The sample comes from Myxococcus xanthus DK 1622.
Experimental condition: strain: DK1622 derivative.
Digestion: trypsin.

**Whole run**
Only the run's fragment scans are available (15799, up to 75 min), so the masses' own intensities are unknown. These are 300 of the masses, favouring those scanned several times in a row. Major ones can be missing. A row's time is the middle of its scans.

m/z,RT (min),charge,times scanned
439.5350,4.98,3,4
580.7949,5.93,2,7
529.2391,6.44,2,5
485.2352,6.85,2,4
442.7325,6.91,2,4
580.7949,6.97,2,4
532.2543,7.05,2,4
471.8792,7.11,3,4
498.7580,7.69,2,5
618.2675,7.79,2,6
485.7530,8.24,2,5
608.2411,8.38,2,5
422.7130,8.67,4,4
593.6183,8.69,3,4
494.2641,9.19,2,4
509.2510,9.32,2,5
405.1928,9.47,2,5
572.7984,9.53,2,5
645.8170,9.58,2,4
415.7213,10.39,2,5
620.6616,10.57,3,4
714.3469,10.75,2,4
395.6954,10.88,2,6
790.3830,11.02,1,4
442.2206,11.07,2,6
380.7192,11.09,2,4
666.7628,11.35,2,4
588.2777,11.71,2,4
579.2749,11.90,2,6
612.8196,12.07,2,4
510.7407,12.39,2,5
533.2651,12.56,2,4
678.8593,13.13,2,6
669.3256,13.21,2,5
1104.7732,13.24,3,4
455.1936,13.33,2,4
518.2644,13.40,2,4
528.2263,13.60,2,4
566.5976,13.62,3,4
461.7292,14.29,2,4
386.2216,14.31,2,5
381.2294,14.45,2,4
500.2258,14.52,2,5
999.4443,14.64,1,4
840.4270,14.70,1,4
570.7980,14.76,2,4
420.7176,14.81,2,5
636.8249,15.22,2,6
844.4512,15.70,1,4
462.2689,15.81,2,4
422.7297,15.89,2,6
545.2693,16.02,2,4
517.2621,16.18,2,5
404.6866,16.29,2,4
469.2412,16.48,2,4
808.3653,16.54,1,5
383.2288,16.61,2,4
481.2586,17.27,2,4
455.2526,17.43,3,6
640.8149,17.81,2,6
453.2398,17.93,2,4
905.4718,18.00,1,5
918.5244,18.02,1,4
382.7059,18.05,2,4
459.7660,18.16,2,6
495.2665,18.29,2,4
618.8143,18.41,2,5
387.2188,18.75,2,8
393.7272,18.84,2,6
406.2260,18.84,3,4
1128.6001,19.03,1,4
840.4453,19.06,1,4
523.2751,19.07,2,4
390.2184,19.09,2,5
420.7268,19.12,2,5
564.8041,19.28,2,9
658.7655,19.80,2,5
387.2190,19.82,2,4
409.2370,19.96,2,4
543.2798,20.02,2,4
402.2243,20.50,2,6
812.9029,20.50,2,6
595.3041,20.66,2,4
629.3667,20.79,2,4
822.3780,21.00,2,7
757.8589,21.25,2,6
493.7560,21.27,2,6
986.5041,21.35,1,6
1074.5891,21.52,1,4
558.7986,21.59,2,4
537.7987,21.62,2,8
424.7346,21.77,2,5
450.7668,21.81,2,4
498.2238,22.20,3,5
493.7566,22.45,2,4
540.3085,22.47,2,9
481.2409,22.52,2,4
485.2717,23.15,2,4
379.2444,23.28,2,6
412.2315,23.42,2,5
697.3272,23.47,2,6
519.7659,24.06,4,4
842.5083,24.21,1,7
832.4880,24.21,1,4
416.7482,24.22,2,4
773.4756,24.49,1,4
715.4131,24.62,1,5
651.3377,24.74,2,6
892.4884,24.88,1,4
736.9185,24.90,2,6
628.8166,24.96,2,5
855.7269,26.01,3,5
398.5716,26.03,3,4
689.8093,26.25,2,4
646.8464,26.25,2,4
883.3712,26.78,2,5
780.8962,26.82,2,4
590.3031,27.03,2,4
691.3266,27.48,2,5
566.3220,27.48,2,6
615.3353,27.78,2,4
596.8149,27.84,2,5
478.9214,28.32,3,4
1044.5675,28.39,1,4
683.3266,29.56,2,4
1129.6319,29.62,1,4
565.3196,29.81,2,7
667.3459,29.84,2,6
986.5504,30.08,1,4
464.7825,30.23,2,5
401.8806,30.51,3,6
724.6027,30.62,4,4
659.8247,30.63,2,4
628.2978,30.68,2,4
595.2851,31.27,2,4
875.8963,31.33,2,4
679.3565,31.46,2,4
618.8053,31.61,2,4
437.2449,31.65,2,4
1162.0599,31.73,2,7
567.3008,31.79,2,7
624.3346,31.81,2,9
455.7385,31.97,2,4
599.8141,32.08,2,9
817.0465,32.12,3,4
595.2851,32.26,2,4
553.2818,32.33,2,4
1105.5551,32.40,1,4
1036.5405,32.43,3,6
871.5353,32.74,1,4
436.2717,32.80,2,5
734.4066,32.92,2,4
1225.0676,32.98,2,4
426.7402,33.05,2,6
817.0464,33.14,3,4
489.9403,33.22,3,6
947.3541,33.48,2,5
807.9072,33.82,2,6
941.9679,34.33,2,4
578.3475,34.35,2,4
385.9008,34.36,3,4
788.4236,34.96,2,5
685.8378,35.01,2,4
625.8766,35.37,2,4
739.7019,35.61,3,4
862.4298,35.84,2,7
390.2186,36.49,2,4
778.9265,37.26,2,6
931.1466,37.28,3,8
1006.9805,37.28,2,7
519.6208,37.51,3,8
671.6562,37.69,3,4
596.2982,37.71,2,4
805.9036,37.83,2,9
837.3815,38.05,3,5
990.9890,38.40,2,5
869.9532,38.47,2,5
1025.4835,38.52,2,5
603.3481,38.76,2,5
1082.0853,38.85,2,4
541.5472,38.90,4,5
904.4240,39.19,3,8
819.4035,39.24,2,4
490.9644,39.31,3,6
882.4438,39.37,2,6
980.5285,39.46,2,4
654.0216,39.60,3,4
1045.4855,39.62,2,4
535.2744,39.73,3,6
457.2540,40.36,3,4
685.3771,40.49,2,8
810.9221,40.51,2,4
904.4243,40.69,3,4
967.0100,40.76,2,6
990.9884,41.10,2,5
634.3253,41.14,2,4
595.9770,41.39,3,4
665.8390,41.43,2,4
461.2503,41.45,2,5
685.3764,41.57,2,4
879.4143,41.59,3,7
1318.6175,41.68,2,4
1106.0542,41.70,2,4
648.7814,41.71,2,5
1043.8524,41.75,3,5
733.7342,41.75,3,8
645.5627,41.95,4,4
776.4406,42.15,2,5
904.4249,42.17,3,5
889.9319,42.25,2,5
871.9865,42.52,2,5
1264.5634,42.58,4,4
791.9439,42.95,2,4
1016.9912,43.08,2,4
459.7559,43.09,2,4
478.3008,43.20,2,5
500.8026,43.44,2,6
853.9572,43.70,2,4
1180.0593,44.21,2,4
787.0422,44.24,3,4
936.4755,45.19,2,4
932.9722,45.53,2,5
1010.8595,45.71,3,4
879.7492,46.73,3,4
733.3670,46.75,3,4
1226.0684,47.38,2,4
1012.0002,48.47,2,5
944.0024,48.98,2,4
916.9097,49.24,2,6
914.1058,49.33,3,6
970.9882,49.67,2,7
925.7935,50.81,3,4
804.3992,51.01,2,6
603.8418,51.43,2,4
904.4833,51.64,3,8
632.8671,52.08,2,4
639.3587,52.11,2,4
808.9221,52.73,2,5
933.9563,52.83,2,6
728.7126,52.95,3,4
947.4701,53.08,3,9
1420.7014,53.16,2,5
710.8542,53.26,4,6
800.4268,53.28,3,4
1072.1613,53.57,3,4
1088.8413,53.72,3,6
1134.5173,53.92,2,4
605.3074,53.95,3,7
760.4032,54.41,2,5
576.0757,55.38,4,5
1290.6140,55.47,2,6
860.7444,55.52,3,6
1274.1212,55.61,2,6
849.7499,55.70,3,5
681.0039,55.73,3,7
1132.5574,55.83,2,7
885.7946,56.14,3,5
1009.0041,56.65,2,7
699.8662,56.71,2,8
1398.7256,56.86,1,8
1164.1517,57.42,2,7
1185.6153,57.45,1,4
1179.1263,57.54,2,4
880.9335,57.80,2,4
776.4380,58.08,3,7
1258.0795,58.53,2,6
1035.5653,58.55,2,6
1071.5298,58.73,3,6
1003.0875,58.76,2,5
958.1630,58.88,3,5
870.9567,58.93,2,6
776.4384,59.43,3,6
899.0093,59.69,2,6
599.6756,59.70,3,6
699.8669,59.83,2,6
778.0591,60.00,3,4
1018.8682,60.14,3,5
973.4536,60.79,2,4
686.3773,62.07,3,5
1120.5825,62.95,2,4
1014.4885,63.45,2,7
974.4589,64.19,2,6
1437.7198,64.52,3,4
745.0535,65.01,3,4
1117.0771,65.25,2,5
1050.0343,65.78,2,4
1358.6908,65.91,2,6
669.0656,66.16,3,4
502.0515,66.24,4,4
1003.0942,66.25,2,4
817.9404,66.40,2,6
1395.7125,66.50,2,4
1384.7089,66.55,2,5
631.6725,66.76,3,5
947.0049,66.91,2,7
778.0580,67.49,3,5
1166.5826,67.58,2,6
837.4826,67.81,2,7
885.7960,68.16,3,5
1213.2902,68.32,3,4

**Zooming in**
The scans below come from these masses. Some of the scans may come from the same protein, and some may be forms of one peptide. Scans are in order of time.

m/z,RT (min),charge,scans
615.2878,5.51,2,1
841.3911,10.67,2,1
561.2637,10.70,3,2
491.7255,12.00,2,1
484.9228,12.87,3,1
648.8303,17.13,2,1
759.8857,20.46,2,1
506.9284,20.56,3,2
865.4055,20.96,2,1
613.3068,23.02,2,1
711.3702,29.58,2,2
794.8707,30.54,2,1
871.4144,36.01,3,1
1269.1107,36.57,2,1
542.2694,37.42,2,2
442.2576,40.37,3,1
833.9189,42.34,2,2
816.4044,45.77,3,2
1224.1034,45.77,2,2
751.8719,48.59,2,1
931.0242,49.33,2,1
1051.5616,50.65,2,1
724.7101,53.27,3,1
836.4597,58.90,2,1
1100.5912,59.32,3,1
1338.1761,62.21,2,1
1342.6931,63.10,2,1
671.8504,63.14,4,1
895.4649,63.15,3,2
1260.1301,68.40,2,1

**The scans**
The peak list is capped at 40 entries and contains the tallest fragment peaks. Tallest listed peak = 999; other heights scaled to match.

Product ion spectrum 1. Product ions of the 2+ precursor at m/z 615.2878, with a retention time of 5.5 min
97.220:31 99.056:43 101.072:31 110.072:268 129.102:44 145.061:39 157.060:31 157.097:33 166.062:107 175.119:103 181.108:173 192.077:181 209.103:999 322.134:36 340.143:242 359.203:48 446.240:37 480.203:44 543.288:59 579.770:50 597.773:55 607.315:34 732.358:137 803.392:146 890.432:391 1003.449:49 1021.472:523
Likeliest peptide: AHMSAGASPSASR
Confidence: 0.99
Fragment assignments: 110.07 -> imm H | 175.12 -> y1+ | 181.11 -> a2+ | 209.10 -> b2+ | 322.13 -> b3-H2O+ | 340.14 -> b3+ | 480.20 -> b5-H2O+ | 579.77 -> y12++ | 732.36 -> y8+ | 890.43 -> y10+ | 1021.47 -> y11+

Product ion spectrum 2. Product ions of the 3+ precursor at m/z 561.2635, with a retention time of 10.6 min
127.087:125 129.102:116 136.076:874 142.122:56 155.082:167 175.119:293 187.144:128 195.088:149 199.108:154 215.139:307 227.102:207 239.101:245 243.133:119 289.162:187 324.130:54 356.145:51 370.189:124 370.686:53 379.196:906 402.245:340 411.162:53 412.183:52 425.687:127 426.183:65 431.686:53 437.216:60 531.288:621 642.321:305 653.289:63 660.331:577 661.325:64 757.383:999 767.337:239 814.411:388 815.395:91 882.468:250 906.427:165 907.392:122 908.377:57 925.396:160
Likeliest peptide: IEGHTDNTGPEELNR
Confidence: 0.99
Fragment assignments: 127.09 -> int(GP-CO) | 155.08 -> int(GP) | 175.12 -> y1+ | 195.09 -> int(GH) | 199.11 -> int(PE-CO) | 215.14 -> a2+ | 227.10 -> int(PE) | 243.13 -> b2+ | 289.16 -> y2+ | 324.13 -> int(EGH) | 356.15 -> int(PEE) | 370.19 -> y6-H2O++ | 370.69 -> y6-NH3++ | 379.20 -> y6++ | 402.25 -> y3+ | 411.16 -> int(GHTD) | 425.69 -> b8-H2O++ | 426.18 -> b8-NH3++ | 437.22 -> b4+ | 531.29 -> y4+ | 642.32 -> y5-H2O+ | 653.29 -> b6+ | 660.33 -> y5+ | 757.38 -> y6+ | 767.34 -> b7+ | 814.41 -> y7+ | 907.39 -> b9-H2O+ | 908.38 -> b9-NH3+ | 925.40 -> b9+

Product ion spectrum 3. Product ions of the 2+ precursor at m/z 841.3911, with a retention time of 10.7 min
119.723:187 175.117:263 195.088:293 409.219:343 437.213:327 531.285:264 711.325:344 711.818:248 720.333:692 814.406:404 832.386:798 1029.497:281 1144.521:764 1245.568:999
Same neutral mass as scan 2, at another charge and at about the same time. Shared peaks include scan 2's b4+, y1+, y4+ and y7+.
Likeliest peptide: IEGHTDNTGPEELNR
Confidence: 0.99
Fragment assignments: 175.12 -> y1+ | 195.09 -> int(GH) | 409.22 -> a4+ | 437.21 -> b4+ | 531.29 -> y4+ | 711.33 -> y13-H2O++ | 711.82 -> y13-NH3++ | 720.33 -> y13++ | 814.41 -> y7+ | 832.39 -> parent-H2O++ | 1029.50 -> y9+ | 1144.52 -> y10+ | 1245.57 -> y11+

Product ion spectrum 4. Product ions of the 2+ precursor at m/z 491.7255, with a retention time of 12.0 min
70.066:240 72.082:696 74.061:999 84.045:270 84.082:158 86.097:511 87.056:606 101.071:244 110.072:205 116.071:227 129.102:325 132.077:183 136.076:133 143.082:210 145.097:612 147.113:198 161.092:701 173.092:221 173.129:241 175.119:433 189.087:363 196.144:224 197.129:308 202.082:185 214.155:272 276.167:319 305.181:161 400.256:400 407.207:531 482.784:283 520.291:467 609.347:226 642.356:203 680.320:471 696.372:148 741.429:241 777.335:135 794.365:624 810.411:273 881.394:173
Likeliest peptide: TSNC[Carbamidomethyl]LMTR
Confidence: 0.99
Fragment assignments: 74.06 -> a1+ | 86.10 -> imm L/I | 87.06 -> imm N | 161.09 -> a2+ | 175.12 -> y1+ | 189.09 -> b2+ | 202.08 -> int(SN) | 276.17 -> y2+ | 407.21 -> y3+ | 520.29 -> y4+ | 680.32 -> y5+ | 777.34 -> y6-NH3+ | 794.37 -> y6+ | 881.39 -> y7+

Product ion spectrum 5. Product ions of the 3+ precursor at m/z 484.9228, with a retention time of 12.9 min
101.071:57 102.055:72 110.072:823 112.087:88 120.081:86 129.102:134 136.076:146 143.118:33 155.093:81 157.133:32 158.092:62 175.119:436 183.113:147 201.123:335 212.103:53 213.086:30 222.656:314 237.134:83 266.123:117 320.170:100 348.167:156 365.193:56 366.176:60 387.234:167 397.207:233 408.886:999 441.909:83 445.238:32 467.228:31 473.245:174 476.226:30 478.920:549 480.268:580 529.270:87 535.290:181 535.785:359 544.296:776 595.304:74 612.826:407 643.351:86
Likeliest peptide: EVHQGELSELRR
Confidence: 0.99
Fragment assignments: 101.07 -> imm Q | 102.06 -> a1+ | 110.07 -> imm H | 112.09 -> imm R-NH3 | 158.09 -> y1-NH3+ | 175.12 -> y1+ | 201.12 -> a2+ | 222.66 -> y3++ | 237.13 -> int(VH) | 266.12 -> int(HQ) | 348.17 -> b3-H2O+ | 365.19 -> int(VHQ) | 366.18 -> b3+ | 387.23 -> y6++ | 408.89 -> y10+++ | 441.91 -> y11+++ | 476.23 -> b4-H2O+ | 478.92 -> parent-H2O+++ | 480.27 -> y8++ | 535.29 -> y9-H2O++ | 535.79 -> y9-NH3++ | 544.30 -> y9++ | 612.83 -> y10++ | 643.35 -> y5-NH3+

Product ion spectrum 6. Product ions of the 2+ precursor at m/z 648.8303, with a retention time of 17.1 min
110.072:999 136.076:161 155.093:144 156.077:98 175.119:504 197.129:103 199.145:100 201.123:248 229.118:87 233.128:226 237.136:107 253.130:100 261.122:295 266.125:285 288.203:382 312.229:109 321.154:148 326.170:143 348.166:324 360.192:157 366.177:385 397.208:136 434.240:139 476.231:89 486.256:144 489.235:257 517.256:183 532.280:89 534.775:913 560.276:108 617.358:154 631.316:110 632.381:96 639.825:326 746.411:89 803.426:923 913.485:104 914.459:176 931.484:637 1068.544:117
Against scan 5, the neutral mass is about 156.10 Da lighter. Recurring here: that scan's b3+ and y1+. Moved by the same mass, divided by the ion's charge: scan 5's y10++ to 534.78 (y9++ here).
Likeliest peptide: EVHQGELSELR
Confidence: 0.99
Fragment assignments: 110.07 -> imm H | 175.12 -> y1+ | 201.12 -> a2+ | 229.12 -> b2+ | 237.14 -> int(VH) | 266.13 -> int(HQ) | 288.20 -> y2+ | 348.17 -> b3-H2O+ | 366.18 -> b3+ | 534.78 -> y9++ | 617.36 -> y5+ | 639.83 -> parent-H2O++ | 746.41 -> y6+ | 803.43 -> y7+ | 914.46 -> y8-NH3+ | 931.48 -> y8+ | 1068.54 -> y9+

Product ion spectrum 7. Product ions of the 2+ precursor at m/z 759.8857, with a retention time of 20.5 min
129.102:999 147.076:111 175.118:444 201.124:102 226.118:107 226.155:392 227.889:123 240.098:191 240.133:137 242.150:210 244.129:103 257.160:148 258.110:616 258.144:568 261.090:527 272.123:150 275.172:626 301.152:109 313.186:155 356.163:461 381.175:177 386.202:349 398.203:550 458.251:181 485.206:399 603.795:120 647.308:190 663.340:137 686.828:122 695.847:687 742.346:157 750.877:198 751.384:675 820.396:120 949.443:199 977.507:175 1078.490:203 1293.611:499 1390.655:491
Likeliest peptide: KPSKEEQSFPWR
Confidence: 0.99
Fragment assignments: 175.12 -> y1+ | 226.16 -> b2+ | 313.19 -> b3+ | 458.25 -> y3+ | 603.80 -> y9++ | 647.31 -> y10++ | 686.83 -> y11-H2O++ | 695.85 -> y11++ | 750.88 -> parent-H2O++ | 751.38 -> parent-NH3++ | 820.40 -> y6+ | 949.44 -> y7+ | 1078.49 -> y8+ | 1293.61 -> y10+ | 1390.66 -> y11+

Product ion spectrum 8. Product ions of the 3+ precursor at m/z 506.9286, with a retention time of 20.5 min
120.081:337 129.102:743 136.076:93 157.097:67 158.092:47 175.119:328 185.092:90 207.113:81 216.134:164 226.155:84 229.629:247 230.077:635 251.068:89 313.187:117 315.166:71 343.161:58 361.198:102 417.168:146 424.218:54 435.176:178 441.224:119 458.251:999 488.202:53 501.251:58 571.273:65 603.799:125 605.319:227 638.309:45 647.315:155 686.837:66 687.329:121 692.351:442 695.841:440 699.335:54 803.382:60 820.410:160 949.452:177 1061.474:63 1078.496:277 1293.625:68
The same neutral mass as scan 7, at another charge and at about the same time. The peaks in common include scan 7's y3+, y6+, y7+, y8+, y9++, y10+, y10++ and y11++.
Likeliest peptide: KPSKEEQSFPWR
Confidence: 0.99
Fragment assignments: 120.08 -> imm F | 157.10 -> b3++ | 158.09 -> y1-NH3+ | 175.12 -> y1+ | 185.09 -> int(PS) | 216.13 -> int(SK) | 226.16 -> b2+ | 229.63 -> y3++ | 313.19 -> b3+ | 361.20 -> y2+ | 441.22 -> y3-NH3+ | 458.25 -> y3+ | 501.25 -> parent-NH3+++ | 571.27 -> int(PSKEE) | 603.80 -> y9++ | 605.32 -> y4+ | 638.31 -> y10-H2O++ | 647.32 -> y10++ | 686.84 -> y11-H2O++ | 687.33 -> y11-NH3++ | 692.35 -> y5+ | 695.84 -> y11++ | 699.34 -> int(PSKEEQ) | 803.38 -> y6-NH3+ | 820.41 -> y6+ | 949.45 -> y7+ | 1061.47 -> y8-NH3+ | 1078.50 -> y8+ | 1293.63 -> y10+

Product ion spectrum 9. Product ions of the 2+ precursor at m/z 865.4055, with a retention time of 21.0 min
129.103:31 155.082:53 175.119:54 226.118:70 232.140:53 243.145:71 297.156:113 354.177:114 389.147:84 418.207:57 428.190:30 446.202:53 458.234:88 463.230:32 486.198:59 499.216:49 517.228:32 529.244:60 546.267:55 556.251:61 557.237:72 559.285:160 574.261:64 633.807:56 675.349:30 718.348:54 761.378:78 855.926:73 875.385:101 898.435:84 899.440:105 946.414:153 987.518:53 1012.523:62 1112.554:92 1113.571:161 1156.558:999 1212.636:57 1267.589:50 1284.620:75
Likeliest peptide: GYGPAQPIASNDTPEGR
Confidence: 0.90
Fragment assignments: 155.08 -> int(GP) | 175.12 -> y1+ | 226.12 -> int(QP) | 232.14 -> y2+ | 297.16 -> int(PAQ) | 354.18 -> int(GPAQ) | 418.21 -> a5+ | 428.19 -> b5-H2O+ | 446.20 -> b5+ | 458.23 -> y4+ | 546.27 -> a6+ | 556.25 -> b6-H2O+ | 557.24 -> b6-NH3+ | 559.29 -> y5+ | 574.26 -> b6+ | 633.81 -> y12-H2O++ | 718.35 -> y14-NH3++ | 875.39 -> y8+ | 946.41 -> y9+ | 1156.56 -> y11+ | 1267.59 -> y12-NH3+ | 1284.62 -> y12+

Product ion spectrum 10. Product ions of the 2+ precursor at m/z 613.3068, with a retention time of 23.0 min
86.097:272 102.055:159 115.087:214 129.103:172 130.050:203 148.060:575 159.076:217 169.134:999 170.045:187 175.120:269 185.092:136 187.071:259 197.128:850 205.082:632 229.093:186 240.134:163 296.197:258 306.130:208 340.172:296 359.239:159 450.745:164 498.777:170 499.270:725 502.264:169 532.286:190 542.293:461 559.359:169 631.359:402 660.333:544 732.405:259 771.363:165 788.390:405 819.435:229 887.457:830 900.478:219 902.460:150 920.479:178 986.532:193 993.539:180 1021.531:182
Likeliest peptide: RVEFVTSTTGE
Confidence: 0.99
Fragment assignments: 102.06 -> imm E | 130.05 -> y1-H2O+ | 148.06 -> y1+ | 187.07 -> y2-H2O+ | 205.08 -> y2+ | 306.13 -> y3+ | 502.26 -> b9-H2O++ | 532.29 -> b4+ | 631.36 -> b5+ | 732.41 -> b6+ | 819.44 -> b7+ | 920.48 -> b8+ | 993.54 -> a9+ | 1021.53 -> b9+
Probably co-isolated: AAPVVQGEDLAR (2+), giving 175.12 -> y1+ | 240.13 -> b3+ | 359.24 -> y3+ | 660.33 -> y6+ | 788.39 -> y7+ | 887.46 -> y8+ | 986.53 -> y9+

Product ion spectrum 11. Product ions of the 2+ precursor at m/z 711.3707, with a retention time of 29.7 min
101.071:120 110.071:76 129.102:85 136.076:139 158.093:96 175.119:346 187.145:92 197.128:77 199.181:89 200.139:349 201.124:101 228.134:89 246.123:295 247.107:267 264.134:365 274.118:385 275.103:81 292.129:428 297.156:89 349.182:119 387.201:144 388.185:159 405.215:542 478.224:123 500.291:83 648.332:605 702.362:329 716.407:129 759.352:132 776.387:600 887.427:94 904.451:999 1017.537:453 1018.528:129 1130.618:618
Likeliest peptide: QYLIQQGIESSR
Confidence: 0.99
Fragment assignments: 101.07 -> a1+ | 136.08 -> imm Y | 158.09 -> y1-NH3+ | 175.12 -> y1+ | 264.13 -> a2+ | 274.12 -> b2-H2O+ | 275.10 -> b2-NH3+ | 292.13 -> b2+ | 349.18 -> y3+ | 387.20 -> b3-H2O+ | 388.19 -> b3-NH3+ | 405.22 -> b3+ | 478.22 -> y4+ | 500.29 -> b4-H2O+ | 648.33 -> y6+ | 702.36 -> parent-H2O++ | 759.35 -> y7-NH3+ | 776.39 -> y7+ | 887.43 -> y8-NH3+ | 904.45 -> y8+ | 1017.54 -> y9+ | 1130.62 -> y10+

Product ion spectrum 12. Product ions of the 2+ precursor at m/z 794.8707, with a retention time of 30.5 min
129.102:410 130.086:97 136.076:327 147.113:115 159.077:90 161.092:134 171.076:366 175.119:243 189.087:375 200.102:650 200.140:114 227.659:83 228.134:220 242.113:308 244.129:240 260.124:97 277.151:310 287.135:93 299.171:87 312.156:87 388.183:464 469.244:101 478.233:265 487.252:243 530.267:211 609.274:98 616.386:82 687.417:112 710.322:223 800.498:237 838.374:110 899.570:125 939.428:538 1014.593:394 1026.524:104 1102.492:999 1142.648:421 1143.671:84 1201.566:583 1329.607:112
Likeliest peptide: TSAQVYTQTMAEMK
Confidence: 0.99
Fragment assignments: 129.10 -> y1-H2O+ | 130.09 -> y1-NH3+ | 136.08 -> imm Y | 147.11 -> y1+ | 159.08 -> int(SA) | 161.09 -> a2+ | 171.08 -> b2-H2O+ | 189.09 -> b2+ | 200.10 -> int(AQ) | 200.14 -> int(QV-CO) | 228.13 -> int(QV) | 242.11 -> b3-H2O+ | 260.12 -> b3+ | 287.14 -> int(SAQ) | 299.17 -> int(AQV) | 388.18 -> b4+ | 469.24 -> b5-H2O+ | 478.23 -> y4+ | 487.25 -> b5+ | 609.27 -> y5+ | 710.32 -> y6+ | 838.37 -> y7+ | 939.43 -> y8+ | 1102.49 -> y9+ | 1201.57 -> y10+ | 1329.61 -> y11+

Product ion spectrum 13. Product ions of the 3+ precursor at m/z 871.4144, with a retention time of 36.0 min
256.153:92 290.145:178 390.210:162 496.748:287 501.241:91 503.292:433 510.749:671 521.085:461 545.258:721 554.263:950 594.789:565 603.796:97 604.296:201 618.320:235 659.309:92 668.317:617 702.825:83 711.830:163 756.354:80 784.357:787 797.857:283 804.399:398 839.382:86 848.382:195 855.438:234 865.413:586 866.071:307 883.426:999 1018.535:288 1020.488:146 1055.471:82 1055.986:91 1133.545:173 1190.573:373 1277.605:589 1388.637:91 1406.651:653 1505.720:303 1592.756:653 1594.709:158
Likeliest peptide: GRESAPGEVHSVESGDTLWDLSQR
Confidence: 0.99
Fragment assignments: 390.21 -> y3+ | 501.24 -> b5+ | 503.29 -> y4+ | 510.75 -> b10++ | 545.26 -> b11-H2O++ | 554.26 -> b11++ | 594.79 -> b12-H2O++ | 603.80 -> b12++ | 618.32 -> y5+ | 659.31 -> b13-H2O++ | 668.32 -> b13++ | 702.83 -> b14-H2O++ | 711.83 -> b14++ | 784.36 -> b8+ | 797.86 -> b16++ | 804.40 -> y6+ | 839.38 -> b17-H2O++ | 848.38 -> b17++ | 865.41 -> y15++ | 883.43 -> b9+ | 1018.54 -> y8+ | 1020.49 -> b10+ | 1055.47 -> b20++ | 1133.55 -> y9+ | 1190.57 -> y10+ | 1277.61 -> y11+ | 1388.64 -> y12-H2O+ | 1406.65 -> y12+ | 1505.72 -> y13+ | 1592.76 -> y14+ | 1594.71 -> b16+

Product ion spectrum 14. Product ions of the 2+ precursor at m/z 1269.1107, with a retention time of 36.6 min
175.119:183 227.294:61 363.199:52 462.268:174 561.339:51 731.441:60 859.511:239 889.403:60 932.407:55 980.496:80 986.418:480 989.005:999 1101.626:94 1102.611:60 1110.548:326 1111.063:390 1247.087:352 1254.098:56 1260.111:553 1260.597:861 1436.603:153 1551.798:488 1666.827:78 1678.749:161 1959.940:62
Likeliest peptide: STENEPGRDYGTELEQGIVVSTR
Confidence: 0.99
Fragment assignments: 175.12 -> y1+ | 363.20 -> y3+ | 462.27 -> y4+ | 561.34 -> y5+ | 731.44 -> y7+ | 932.41 -> b17++ | 980.50 -> y18-NH3++ | 986.42 -> b9+ | 989.01 -> y18++ | 1101.63 -> y10+ | 1110.55 -> y20++ | 1260.11 -> parent-H2O++ | 1260.60 -> parent-NH3++ | 1436.60 -> b13+ | 1551.80 -> y14+ | 1666.83 -> y15+

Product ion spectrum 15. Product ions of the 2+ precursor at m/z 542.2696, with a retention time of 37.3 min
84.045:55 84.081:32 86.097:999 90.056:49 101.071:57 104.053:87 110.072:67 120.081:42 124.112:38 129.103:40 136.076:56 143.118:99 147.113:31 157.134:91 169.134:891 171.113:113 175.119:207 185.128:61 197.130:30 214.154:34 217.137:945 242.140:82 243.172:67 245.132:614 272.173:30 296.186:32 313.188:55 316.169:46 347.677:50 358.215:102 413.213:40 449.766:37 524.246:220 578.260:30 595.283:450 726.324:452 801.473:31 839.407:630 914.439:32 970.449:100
Likeliest peptide: LMLMAGYER
Confidence: 0.99
Fragment assignments: 84.05 -> imm E-H2O | 86.10 -> imm L/I | 104.05 -> imm M | 136.08 -> imm Y | 175.12 -> y1+ | 217.14 -> a2+ | 245.13 -> b2+ | 316.17 -> int(LMA) | 358.22 -> b3+ | 524.25 -> y4+ | 578.26 -> y5-NH3+ | 595.28 -> y5+ | 726.32 -> y6+ | 839.41 -> y7+ | 970.45 -> y8+

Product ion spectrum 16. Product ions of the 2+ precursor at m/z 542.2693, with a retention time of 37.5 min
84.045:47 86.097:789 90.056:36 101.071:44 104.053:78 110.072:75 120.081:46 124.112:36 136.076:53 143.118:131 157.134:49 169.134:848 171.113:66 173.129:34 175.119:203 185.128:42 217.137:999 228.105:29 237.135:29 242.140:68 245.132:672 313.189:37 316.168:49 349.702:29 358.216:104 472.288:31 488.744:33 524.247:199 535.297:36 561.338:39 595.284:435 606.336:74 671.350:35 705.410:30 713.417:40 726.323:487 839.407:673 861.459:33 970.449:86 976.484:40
The same precursor as scan 15 and at about the same time. The peaks in common include that scan's b2+, b3+, y1+, y4+, y5+, y6+, y7+ and y8+.
Likeliest peptide: LMLMAGYER
Confidence: 0.99
Fragment assignments: 84.05 -> imm E-H2O | 86.10 -> imm L/I | 104.05 -> imm M | 136.08 -> imm Y | 175.12 -> y1+ | 217.14 -> a2+ | 245.13 -> b2+ | 316.17 -> int(LMA) | 358.22 -> b3+ | 524.25 -> y4+ | 595.28 -> y5+ | 726.32 -> y6+ | 839.41 -> y7+ | 970.45 -> y8+

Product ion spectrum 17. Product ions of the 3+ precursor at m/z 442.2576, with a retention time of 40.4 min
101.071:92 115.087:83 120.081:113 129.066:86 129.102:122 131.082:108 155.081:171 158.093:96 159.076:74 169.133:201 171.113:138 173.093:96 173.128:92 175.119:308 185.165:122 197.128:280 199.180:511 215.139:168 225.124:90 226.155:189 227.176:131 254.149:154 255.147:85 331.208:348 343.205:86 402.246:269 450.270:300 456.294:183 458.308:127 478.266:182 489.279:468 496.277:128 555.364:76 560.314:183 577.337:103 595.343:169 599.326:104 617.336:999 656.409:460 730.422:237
Likeliest peptide: ELGPVVLGASAGVR
Confidence: 0.99
Fragment assignments: 101.07 -> int(GA-CO) | 129.07 -> int(GA) | 131.08 -> int(AS-CO) | 155.08 -> int(GP) | 158.09 -> y1-NH3+ | 159.08 -> int(AS) | 169.13 -> int(PV-CO) | 171.11 -> int(LG) | 175.12 -> y1+ | 197.13 -> int(PV) | 215.14 -> a2+ | 225.12 -> b2-H2O+ | 254.15 -> int(GPV) | 331.21 -> y3+ | 402.25 -> y4+ | 478.27 -> b5-H2O+ | 489.28 -> y5+ | 496.28 -> b5+ | 560.31 -> y6+ | 577.34 -> b6-H2O+ | 595.34 -> b6+ | 599.33 -> y7-H2O+ | 617.34 -> y7+ | 730.42 -> y8+

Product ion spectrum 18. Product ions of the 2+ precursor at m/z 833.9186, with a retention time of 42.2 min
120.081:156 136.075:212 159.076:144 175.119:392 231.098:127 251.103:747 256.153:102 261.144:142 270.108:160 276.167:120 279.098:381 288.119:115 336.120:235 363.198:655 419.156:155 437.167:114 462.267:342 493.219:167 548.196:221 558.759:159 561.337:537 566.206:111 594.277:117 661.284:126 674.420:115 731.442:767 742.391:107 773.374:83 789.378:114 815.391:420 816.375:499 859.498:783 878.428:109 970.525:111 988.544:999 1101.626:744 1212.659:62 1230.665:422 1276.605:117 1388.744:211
Compared with scan 14, this peptide measures about 870.38 Da lighter. Shared peaks include scan 14's y1+, y3+, y4+, y5+, y7+ and y10+. Shifted by that mass: scan 14's b13+ to 566.21 (b5+ here).
Likeliest peptide: DYGTELEQGIVVSTR
Confidence: 0.99
Fragment assignments: 136.08 -> imm Y | 159.08 -> int(GT) | 175.12 -> y1+ | 231.10 -> int(TE) | 251.10 -> a2+ | 270.11 -> int(GTE-H2O) | 276.17 -> y2+ | 279.10 -> b2+ | 288.12 -> int(GTE) | 336.12 -> b3+ | 363.20 -> y3+ | 419.16 -> b4-H2O+ | 437.17 -> b4+ | 462.27 -> y4+ | 548.20 -> b5-H2O+ | 561.34 -> y5+ | 566.21 -> b5+ | 661.28 -> b6-H2O+ | 674.42 -> y6+ | 731.44 -> y7+ | 859.50 -> y8+ | 970.53 -> y9-H2O+ | 988.54 -> y9+ | 1101.63 -> y10+ | 1212.66 -> y11-H2O+ | 1230.67 -> y11+ | 1388.74 -> y13+

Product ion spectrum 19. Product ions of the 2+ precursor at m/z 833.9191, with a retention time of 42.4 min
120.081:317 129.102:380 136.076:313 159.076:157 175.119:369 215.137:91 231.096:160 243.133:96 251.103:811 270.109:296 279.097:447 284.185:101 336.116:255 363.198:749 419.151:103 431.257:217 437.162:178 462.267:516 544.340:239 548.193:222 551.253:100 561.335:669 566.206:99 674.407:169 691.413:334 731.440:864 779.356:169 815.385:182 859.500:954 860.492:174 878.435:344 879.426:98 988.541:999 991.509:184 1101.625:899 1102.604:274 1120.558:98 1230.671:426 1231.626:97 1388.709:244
The same precursor as scan 18 and at about the same time. Shared peaks include that scan's y3+, y4+, y5+, y7+, y8+, y9+, y10+ and y11+.
Likeliest peptide: DYGTELEQGIVVSTR
Confidence: 0.99
Fragment assignments: 136.08 -> imm Y | 159.08 -> int(GT) | 175.12 -> y1+ | 215.14 -> int(EL-CO) | 231.10 -> int(TE) | 243.13 -> int(EL) | 251.10 -> a2+ | 279.10 -> b2+ | 336.12 -> b3+ | 363.20 -> y3+ | 419.15 -> b4-H2O+ | 437.16 -> b4+ | 462.27 -> y4+ | 548.19 -> b5-H2O+ | 561.34 -> y5+ | 566.21 -> b5+ | 731.44 -> y7+ | 859.50 -> y8+ | 988.54 -> y9+ | 1101.63 -> y10+ | 1230.67 -> y11+

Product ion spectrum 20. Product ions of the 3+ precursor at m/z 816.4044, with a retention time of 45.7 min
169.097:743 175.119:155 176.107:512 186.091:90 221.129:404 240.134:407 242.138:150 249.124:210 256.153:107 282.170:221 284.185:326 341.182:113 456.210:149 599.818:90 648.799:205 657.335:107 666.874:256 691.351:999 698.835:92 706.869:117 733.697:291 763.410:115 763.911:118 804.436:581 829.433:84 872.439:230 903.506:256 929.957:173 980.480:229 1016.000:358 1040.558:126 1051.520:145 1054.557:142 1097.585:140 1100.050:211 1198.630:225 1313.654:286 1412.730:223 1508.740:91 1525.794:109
Likeliest peptide: FTPAATDSMLVDTGHVLPQGAYR
Confidence: 0.99
Fragment assignments: 169.10 -> int(PA) | 175.12 -> y1+ | 221.13 -> a2+ | 240.13 -> int(PAA) | 249.12 -> b2+ | 341.18 -> int(TPAA) | 456.21 -> int(PAATD) | 599.82 -> y11++ | 657.34 -> y12++ | 691.35 -> y6+ | 706.87 -> y13++ | 733.70 -> y21+++ | 763.41 -> y14++ | 763.91 -> y14++ isotope | 804.44 -> y7+ | 872.44 -> y16++ | 903.51 -> y8+ | 929.96 -> y17++ | 980.48 -> y18++ | 1016.00 -> y19++ | 1040.56 -> y9+ | 1051.52 -> y20++ | 1097.59 -> y10+ | 1100.05 -> y21++ | 1198.63 -> y11+ | 1313.65 -> y12+ | 1412.73 -> y13+ | 1525.79 -> y14+

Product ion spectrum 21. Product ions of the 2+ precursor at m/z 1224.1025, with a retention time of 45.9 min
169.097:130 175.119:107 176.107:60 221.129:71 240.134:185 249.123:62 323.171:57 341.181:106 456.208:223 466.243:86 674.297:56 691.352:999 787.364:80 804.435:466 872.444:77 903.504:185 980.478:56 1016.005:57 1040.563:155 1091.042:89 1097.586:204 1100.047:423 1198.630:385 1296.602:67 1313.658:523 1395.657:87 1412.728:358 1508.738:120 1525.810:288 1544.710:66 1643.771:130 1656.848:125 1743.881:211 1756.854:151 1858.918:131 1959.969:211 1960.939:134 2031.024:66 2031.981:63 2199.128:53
The same neutral mass as scan 20, at another charge and at about the same time. Shared peaks include that scan's y11+, y12+, y13+, y14+, y16++, y18++, y19++ and y21++.
Likeliest peptide: FTPAATDSMLVDTGHVLPQGAYR
Confidence: 0.99
Fragment assignments: 169.10 -> int(PA) | 175.12 -> y1+ | 221.13 -> a2+ | 240.13 -> int(PAA) | 249.12 -> b2+ | 341.18 -> int(TPAA) | 456.21 -> int(PAATD) | 466.24 -> y4+ | 691.35 -> y6+ | 804.44 -> y7+ | 872.44 -> y16++ | 903.50 -> y8+ | 980.48 -> y18++ | 1016.01 -> y19++ | 1040.56 -> y9+ | 1091.04 -> y21-H2O++ | 1097.59 -> y10+ | 1100.05 -> y21++ | 1198.63 -> y11+ | 1313.66 -> y12+ | 1412.73 -> y13+ | 1525.81 -> y14+ | 1544.71 -> b15+ | 1643.77 -> b16+ | 1656.85 -> y15+ | 1743.88 -> y16+ | 1756.85 -> b17+ | 1858.92 -> y17+ | 1959.97 -> y18+

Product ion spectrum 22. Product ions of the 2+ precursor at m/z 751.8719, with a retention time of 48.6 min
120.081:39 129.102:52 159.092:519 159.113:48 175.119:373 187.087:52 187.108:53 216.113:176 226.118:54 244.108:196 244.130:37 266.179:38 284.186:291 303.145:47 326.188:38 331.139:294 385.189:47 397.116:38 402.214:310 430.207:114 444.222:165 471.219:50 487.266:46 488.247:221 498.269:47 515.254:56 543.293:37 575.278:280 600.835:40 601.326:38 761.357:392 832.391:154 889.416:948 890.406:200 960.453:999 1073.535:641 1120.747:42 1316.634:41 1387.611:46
Likeliest peptide: VSGWLAGAWSPTDR
Confidence: 0.99
Fragment assignments: 159.09 -> imm W | 159.11 -> a2+ | 175.12 -> y1+ | 187.11 -> b2+ | 216.11 -> int(GW-CO) | 226.12 -> b3-H2O+ | 244.11 -> int(GW) | 244.13 -> b3+ | 331.14 -> int(SGW) | 402.21 -> a4+ | 430.21 -> b4+ | 444.22 -> int(SGWL) | 471.22 -> y4-NH3+ | 488.25 -> y4+ | 543.29 -> b5+ | 575.28 -> y5+ | 761.36 -> y6+ | 832.39 -> y7+ | 889.42 -> y8+ | 960.45 -> y9+ | 1073.54 -> y10+ | 1316.63 -> y12+

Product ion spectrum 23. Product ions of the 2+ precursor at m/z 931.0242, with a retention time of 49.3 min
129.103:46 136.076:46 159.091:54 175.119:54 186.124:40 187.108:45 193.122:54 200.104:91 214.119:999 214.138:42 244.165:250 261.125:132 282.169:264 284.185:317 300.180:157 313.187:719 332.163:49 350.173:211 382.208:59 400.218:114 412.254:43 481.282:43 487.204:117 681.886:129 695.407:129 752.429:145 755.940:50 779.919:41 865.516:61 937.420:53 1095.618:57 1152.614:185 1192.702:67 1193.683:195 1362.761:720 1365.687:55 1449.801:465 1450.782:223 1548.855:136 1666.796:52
Likeliest peptide: VNVVSPLGTELGPSGPIPK
Confidence: 0.99
Fragment assignments: 129.10 -> y1-H2O+ | 186.12 -> a2+ | 187.11 -> int(VS) | 214.12 -> b2+ | 244.17 -> y2+ | 313.19 -> b3+ | 400.22 -> int(NVVS) | 412.25 -> b4+ | 481.28 -> b5-H2O+ | 681.89 -> y14++ | 695.41 -> y7+ | 752.43 -> y8+ | 865.52 -> y9+ | 1095.62 -> y11+ | 1152.61 -> y12+ | 1362.76 -> y14+ | 1449.80 -> y15+ | 1548.86 -> y16+

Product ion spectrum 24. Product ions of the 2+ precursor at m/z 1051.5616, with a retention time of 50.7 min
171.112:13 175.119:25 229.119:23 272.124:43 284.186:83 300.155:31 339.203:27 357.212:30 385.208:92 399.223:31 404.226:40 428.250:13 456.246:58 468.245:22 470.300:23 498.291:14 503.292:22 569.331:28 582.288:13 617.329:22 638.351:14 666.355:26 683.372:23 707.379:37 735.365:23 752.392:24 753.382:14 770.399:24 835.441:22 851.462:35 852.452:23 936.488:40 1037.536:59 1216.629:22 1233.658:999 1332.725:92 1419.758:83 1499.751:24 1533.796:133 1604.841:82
Likeliest peptide: IGVDLANSVPVTTQGFVTQR
Confidence: 0.99
Fragment assignments: 171.11 -> b2+ | 175.12 -> y1+ | 229.12 -> int(DL) | 272.12 -> int(GVD) | 300.16 -> int(DLA) | 357.21 -> a4+ | 385.21 -> b4+ | 399.22 -> int(VDLA) | 404.23 -> y3+ | 470.30 -> a5+ | 498.29 -> b5+ | 503.29 -> y4+ | 569.33 -> b6+ | 617.33 -> y11++ | 683.37 -> b7+ | 707.38 -> y6+ | 752.39 -> b8-H2O+ | 753.38 -> b8-NH3+ | 770.40 -> b8+ | 835.44 -> y7+ | 851.46 -> b9-H2O+ | 852.45 -> b9-NH3+ | 936.49 -> y8+ | 1037.54 -> y9+ | 1216.63 -> y11-NH3+ | 1233.66 -> y11+ | 1332.73 -> y12+ | 1419.76 -> y13+ | 1533.80 -> y14+ | 1604.84 -> y15+

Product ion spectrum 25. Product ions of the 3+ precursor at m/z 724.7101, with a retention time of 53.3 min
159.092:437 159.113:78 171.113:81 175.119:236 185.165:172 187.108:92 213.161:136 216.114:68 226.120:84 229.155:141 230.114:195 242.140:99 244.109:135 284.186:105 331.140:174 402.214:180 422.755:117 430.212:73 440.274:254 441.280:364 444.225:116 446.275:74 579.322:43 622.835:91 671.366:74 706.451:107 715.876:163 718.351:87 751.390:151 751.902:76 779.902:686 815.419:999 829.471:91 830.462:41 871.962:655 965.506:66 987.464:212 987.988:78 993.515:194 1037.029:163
Against scan 22, this peptide measures about 669.38 Da heavier. The peaks in common include that scan's b2+, b4+ and y1+.
Likeliest peptide: VSGWLAGAWSPTDRLELSAR
Confidence: 0.99
Fragment assignments: 159.09 -> imm W | 159.11 -> a2+ | 175.12 -> y1+ | 187.11 -> b2+ | 216.11 -> int(GW-CO) | 226.12 -> b3-H2O+ | 244.11 -> int(GW) | 331.14 -> int(SGW) | 402.21 -> a4+ | 422.76 -> y7++ | 430.21 -> b4+ | 444.23 -> int(SGWL) | 446.28 -> y4+ | 579.32 -> y10++ | 622.84 -> y11++ | 671.37 -> y6-NH3+ | 715.88 -> y12++ | 751.39 -> y13++ | 779.90 -> y14++ | 815.42 -> y15++ | 871.96 -> y16++ | 993.52 -> y18++ | 1037.03 -> y19++

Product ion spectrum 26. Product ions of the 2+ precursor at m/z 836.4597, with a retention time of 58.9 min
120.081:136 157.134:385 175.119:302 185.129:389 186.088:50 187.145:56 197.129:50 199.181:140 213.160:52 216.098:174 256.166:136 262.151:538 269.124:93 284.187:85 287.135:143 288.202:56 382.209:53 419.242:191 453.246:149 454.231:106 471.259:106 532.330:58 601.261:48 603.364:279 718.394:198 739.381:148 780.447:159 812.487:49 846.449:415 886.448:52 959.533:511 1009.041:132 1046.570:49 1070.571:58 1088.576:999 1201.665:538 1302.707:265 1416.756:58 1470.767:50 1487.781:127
Likeliest peptide: ALANTIELQDALMLR
Confidence: 0.99
Fragment assignments: 157.13 -> a2+ | 175.12 -> y1+ | 185.13 -> b2+ | 186.09 -> int(AN) | 216.10 -> int(NT) | 256.17 -> b3+ | 269.12 -> int(ANT-H2O) | 287.14 -> int(ANT) | 288.20 -> y2+ | 419.24 -> y3+ | 453.25 -> b5-H2O+ | 454.23 -> b5-NH3+ | 471.26 -> b5+ | 532.33 -> y4+ | 603.36 -> y5+ | 718.39 -> y6+ | 846.45 -> y7+ | 959.53 -> y8+ | 1070.57 -> y9-H2O+ | 1088.58 -> y9+ | 1201.67 -> y10+ | 1302.71 -> y11+ | 1416.76 -> y12+ | 1470.77 -> y13-NH3+ | 1487.78 -> y13+

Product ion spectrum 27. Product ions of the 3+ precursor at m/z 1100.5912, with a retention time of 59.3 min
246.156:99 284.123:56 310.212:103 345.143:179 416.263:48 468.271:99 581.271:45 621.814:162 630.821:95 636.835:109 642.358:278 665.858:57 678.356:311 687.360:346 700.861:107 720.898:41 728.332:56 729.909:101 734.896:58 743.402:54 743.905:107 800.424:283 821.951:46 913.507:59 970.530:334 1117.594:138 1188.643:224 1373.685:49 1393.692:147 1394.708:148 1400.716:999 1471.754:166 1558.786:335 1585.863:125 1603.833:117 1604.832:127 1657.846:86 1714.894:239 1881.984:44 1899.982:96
Likeliest peptide: LPVIIHQGGNGADTLVGVSAPDAFGLGTPELGAR
Confidence: 0.90
Fragment assignments: 246.16 -> y2+ | 284.12 -> int(APD) | 310.21 -> b3+ | 345.14 -> int(GADT) | 416.26 -> y4+ | 636.84 -> b13++ | 642.36 -> y6+ | 678.36 -> b14-H2O++ | 687.36 -> b14++ | 700.86 -> y14++ | 734.90 -> b15-H2O++ | 743.40 -> y7+ | 743.91 -> b15++ | 800.42 -> y8+ | 821.95 -> b17++ | 913.51 -> y9+ | 970.53 -> y10+ | 1117.59 -> y11+ | 1188.64 -> y12+ | 1373.69 -> y29-H2O++ | 1400.72 -> y14+ | 1471.75 -> y15+ | 1558.79 -> y16+ | 1585.86 -> b16+ | 1657.85 -> y17+ | 1714.89 -> y18+

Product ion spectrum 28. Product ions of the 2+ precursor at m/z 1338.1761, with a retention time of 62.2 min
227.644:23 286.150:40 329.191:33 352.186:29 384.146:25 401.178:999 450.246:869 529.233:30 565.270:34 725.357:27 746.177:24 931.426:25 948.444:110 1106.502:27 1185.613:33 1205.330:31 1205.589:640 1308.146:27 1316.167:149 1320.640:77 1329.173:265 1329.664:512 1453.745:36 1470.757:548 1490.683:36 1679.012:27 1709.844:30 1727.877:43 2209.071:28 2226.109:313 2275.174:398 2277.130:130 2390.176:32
Likeliest peptide: REDGAPVFLSLGLDVGTPGGTADAFGR
Confidence: 0.90
Fragment assignments: 286.15 -> b2+ | 384.15 -> b3-NH3+ | 401.18 -> b3+ | 450.25 -> y4+ | 529.23 -> b5+ | 565.27 -> y5+ | 725.36 -> b7+ | 931.43 -> y10-NH3+ | 948.44 -> y10+ | 1106.50 -> y12+ | 1185.61 -> b11+ | 1205.59 -> y13+ | 1320.64 -> y14+ | 1329.17 -> parent-H2O++ | 1329.66 -> parent-NH3++ | 1453.75 -> b14-NH3+ | 1470.76 -> b14+ | 1727.88 -> b17+ | 2209.07 -> b23-NH3+ | 2226.11 -> b23+ | 2275.17 -> y24+ | 2390.18 -> y25+

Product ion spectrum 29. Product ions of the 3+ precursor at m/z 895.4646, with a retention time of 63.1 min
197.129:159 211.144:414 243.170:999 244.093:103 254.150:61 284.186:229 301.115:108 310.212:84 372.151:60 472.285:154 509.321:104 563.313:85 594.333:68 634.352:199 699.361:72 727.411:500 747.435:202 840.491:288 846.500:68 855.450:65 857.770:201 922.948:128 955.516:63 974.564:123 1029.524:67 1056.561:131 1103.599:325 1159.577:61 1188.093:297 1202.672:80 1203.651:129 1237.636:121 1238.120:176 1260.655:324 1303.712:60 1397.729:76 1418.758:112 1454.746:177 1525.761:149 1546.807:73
Likeliest peptide: LPVGGGFEAFAIAGHGFTDIPGTPSIR
Confidence: 0.99
Fragment assignments: 197.13 -> int(PV) | 211.14 -> b2+ | 254.15 -> int(PVG) | 310.21 -> b3+ | 472.29 -> y4+ | 699.36 -> y13++ | 727.41 -> y7+ | 840.49 -> y8+ | 855.45 -> y17++ | 857.77 -> y26+++ | 922.95 -> b19++ | 955.52 -> y9+ | 1056.56 -> y10+ | 1159.58 -> y23++ | 1188.09 -> y24++ | 1203.65 -> y11+ | 1237.64 -> y25++ | 1260.66 -> y12+ | 1397.73 -> y13+ | 1454.75 -> y14+ | 1525.76 -> y15+

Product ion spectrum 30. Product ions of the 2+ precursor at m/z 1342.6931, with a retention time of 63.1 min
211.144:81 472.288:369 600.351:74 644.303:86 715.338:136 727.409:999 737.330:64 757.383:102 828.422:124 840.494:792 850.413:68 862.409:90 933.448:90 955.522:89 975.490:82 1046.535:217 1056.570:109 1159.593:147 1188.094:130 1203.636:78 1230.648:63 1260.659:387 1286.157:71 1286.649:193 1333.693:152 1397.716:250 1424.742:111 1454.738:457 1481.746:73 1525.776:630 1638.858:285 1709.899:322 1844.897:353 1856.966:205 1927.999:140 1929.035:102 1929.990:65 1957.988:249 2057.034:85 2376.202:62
The same neutral mass as scan 29, at another charge and at about the same time. Shared peaks include scan 29's y9+, y10+, y11+, y12+, y13+, y14+, y15+ and y24++.
Likeliest peptide: LPVGGGFEAFAIAGHGFTDIPGTPSIR
Confidence: 0.99
Fragment assignments: 211.14 -> b2+ | 472.29 -> y4+ | 727.41 -> y7+ | 757.38 -> b8+ | 828.42 -> b9+ | 840.49 -> y8+ | 955.52 -> y9+ | 975.49 -> b10+ | 1046.54 -> b11+ | 1056.57 -> y10+ | 1188.09 -> y24++ | 1203.64 -> y11+ | 1230.65 -> b13+ | 1260.66 -> y12+ | 1286.16 -> y26++ | 1286.65 -> y26++ isotope | 1333.69 -> parent-H2O++ | 1397.72 -> y13+ | 1424.74 -> b15+ | 1454.74 -> y14+ | 1481.75 -> b16+ | 1525.78 -> y15+ | 1638.86 -> y16+ | 1709.90 -> y17+ | 1844.90 -> b19+ | 1856.97 -> y18+ | 1928.00 -> y19+ | 1929.99 -> a20+ | 1957.99 -> b20+ | 2057.03 -> y20+

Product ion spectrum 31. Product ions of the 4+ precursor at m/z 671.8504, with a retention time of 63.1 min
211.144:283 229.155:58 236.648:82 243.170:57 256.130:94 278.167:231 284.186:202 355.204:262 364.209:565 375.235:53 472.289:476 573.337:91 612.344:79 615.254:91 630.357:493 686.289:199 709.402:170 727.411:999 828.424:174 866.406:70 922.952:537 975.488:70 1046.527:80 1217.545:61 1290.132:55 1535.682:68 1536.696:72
Same neutral mass as scan 29, in a different charge state and at about the same time. Recurring here: that scan's b2+, b19++, y4+ and y7+.
Likeliest peptide: LPVGGGFEAFAIAGHGFTDIPGTPSIR
Confidence: 0.90
Fragment assignments: 211.14 -> b2+ | 236.65 -> y4++ | 256.13 -> int(PGT) | 278.17 -> y5-H2O++ | 355.20 -> y7-H2O++ | 364.21 -> y7++ | 375.24 -> y3+ | 472.29 -> y4+ | 573.34 -> y5+ | 612.34 -> y6-H2O+ | 630.36 -> y6+ | 709.40 -> y7-H2O+ | 727.41 -> y7+ | 828.42 -> b9+ | 922.95 -> b19++ | 975.49 -> b10+ | 1046.53 -> b11+

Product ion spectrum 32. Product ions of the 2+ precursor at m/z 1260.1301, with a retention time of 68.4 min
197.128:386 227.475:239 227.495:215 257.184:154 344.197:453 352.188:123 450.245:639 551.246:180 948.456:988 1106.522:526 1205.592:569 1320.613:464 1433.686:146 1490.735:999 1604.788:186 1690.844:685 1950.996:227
Against scan 28, the neutral mass is about 156.09 Da lighter. Recurring here: that scan's y4+, y10+, y12+, y13+ and y14+.
Likeliest peptide: EDGAPVFLSLGLDVGTPGGTADAFGR
Confidence: 0.90
Fragment assignments: 197.13 -> int(PV) | 344.20 -> int(PVF) | 450.25 -> y4+ | 551.25 -> b6-H2O+ | 948.46 -> y10+ | 1106.52 -> y12+ | 1205.59 -> y13+ | 1320.61 -> y14+ | 1433.69 -> y15+ | 1490.74 -> y16+ | 1690.84 -> y18+ | 1951.00 -> y20+

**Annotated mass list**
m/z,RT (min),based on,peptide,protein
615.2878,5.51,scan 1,AHMSAGASPSASR,LysM domain protein (Q1D813)
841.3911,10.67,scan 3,IEGHTDNTGPEELNR,OmpA domain protein (Q1CYZ8)
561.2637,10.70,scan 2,IEGHTDNTGPEELNR,OmpA domain protein (Q1CYZ8)
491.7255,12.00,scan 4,TSNC[Carbamidomethyl]LMTR,LysM domain protein (Q1D813)
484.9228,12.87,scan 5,EVHQGELSELRR,nhaA2
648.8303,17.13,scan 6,EVHQGELSELR,nhaA2
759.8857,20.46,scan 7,KPSKEEQSFPWR,LysM domain protein (Q1D813)
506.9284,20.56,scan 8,KPSKEEQSFPWR,LysM domain protein (Q1D813)
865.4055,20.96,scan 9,GYGPAQPIASNDTPEGR,OmpA domain protein (Q1CYZ8)
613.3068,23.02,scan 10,RVEFVTSTTGE,OmpA domain protein (Q1CYZ8)
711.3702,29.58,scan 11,QYLIQQGIESSR,OmpA domain protein (Q1CYZ8)
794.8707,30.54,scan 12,TSAQVYTQTMAEMK,Lipoprotein (Q1D2I3)
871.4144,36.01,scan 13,GRESAPGEVHSVESGDTLWDLSQR,LysM domain protein (Q1D813)
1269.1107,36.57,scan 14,STENEPGRDYGTELEQGIVVSTR,OmpA domain protein (Q1CYZ8)
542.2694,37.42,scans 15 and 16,LMLMAGYER,OmpA domain protein (Q1CYZ8)
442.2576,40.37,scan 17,ELGPVVLGASAGVR,OmpA domain protein (Q1CYZ8)
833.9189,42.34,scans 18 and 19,DYGTELEQGIVVSTR,OmpA domain protein (Q1CYZ8)
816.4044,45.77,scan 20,FTPAATDSMLVDTGHVLPQGAYR,OmpA domain protein (Q1CYZ8)
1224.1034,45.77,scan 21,FTPAATDSMLVDTGHVLPQGAYR,OmpA domain protein (Q1CYZ8)
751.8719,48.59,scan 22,VSGWLAGAWSPTDR,OmpA domain protein (Q1CYZ8)
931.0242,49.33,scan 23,VNVVSPLGTELGPSGPIPK,"Lipoprotein releasing system, transmembrane protein, LolC/E family (Q1D381)"
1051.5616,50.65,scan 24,IGVDLANSVPVTTQGFVTQR,LysM domain protein (Q1D813)
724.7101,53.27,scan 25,VSGWLAGAWSPTDRLELSAR,OmpA domain protein (Q1CYZ8)
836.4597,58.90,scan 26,ALANTIELQDALMLR,Lipoprotein (Q1D2I3)
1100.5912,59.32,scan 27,LPVIIHQGGNGADTLVGVSAPDAFGLGTPELGAR,OmpA domain protein (Q1CYZ8)
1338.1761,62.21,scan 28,REDGAPVFLSLGLDVGTPGGTADAFGR,OmpA domain protein (Q1CYZ8)
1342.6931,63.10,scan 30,LPVGGGFEAFAIAGHGFTDIPGTPSIR,OmpA domain protein (Q1CYZ8)
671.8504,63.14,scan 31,LPVGGGFEAFAIAGHGFTDIPGTPSIR,OmpA domain protein (Q1CYZ8)
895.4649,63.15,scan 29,LPVGGGFEAFAIAGHGFTDIPGTPSIR,OmpA domain protein (Q1CYZ8)
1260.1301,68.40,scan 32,EDGAPVFLSLGLDVGTPGGTADAFGR,OmpA domain protein (Q1CYZ8)

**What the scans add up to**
- Scans 1, 4, 7, 8, 13 and 24: 5 peptides of LysM domain protein (MXAN_3001, Q1D813). These scans cover residues 72-95, 166-185, 356-367, 381-388 and 399-411 of its 411 residues.
- Scans 2, 3, 9, 10, 11, 14, 15, 16, 17, 18, 19, 20, 21, 22, 25, 27, 28, 29, 30, 31 and 32: 15 peptides of OmpA domain protein (MXAN_6246, Q1CYZ8). These scans cover residues 51-82, 102-155, 161-187, 205-218, 221-243, 274-300, 465-479, 491-502, 507-523 and 528-538 of its 538 residues.
- Scans 5 and 6: 2 peptides of Na(+)/H(+) antiporter NhaA 2 (nhaA2, Q1CZI3). These scans cover residues 108-119 of its 470 residues.
- Scans 12 and 26: 2 peptides of Lipoprotein (MXAN_4984, Q1D2I3). These scans cover residues 321-335 and 342-355 of its 472 residues.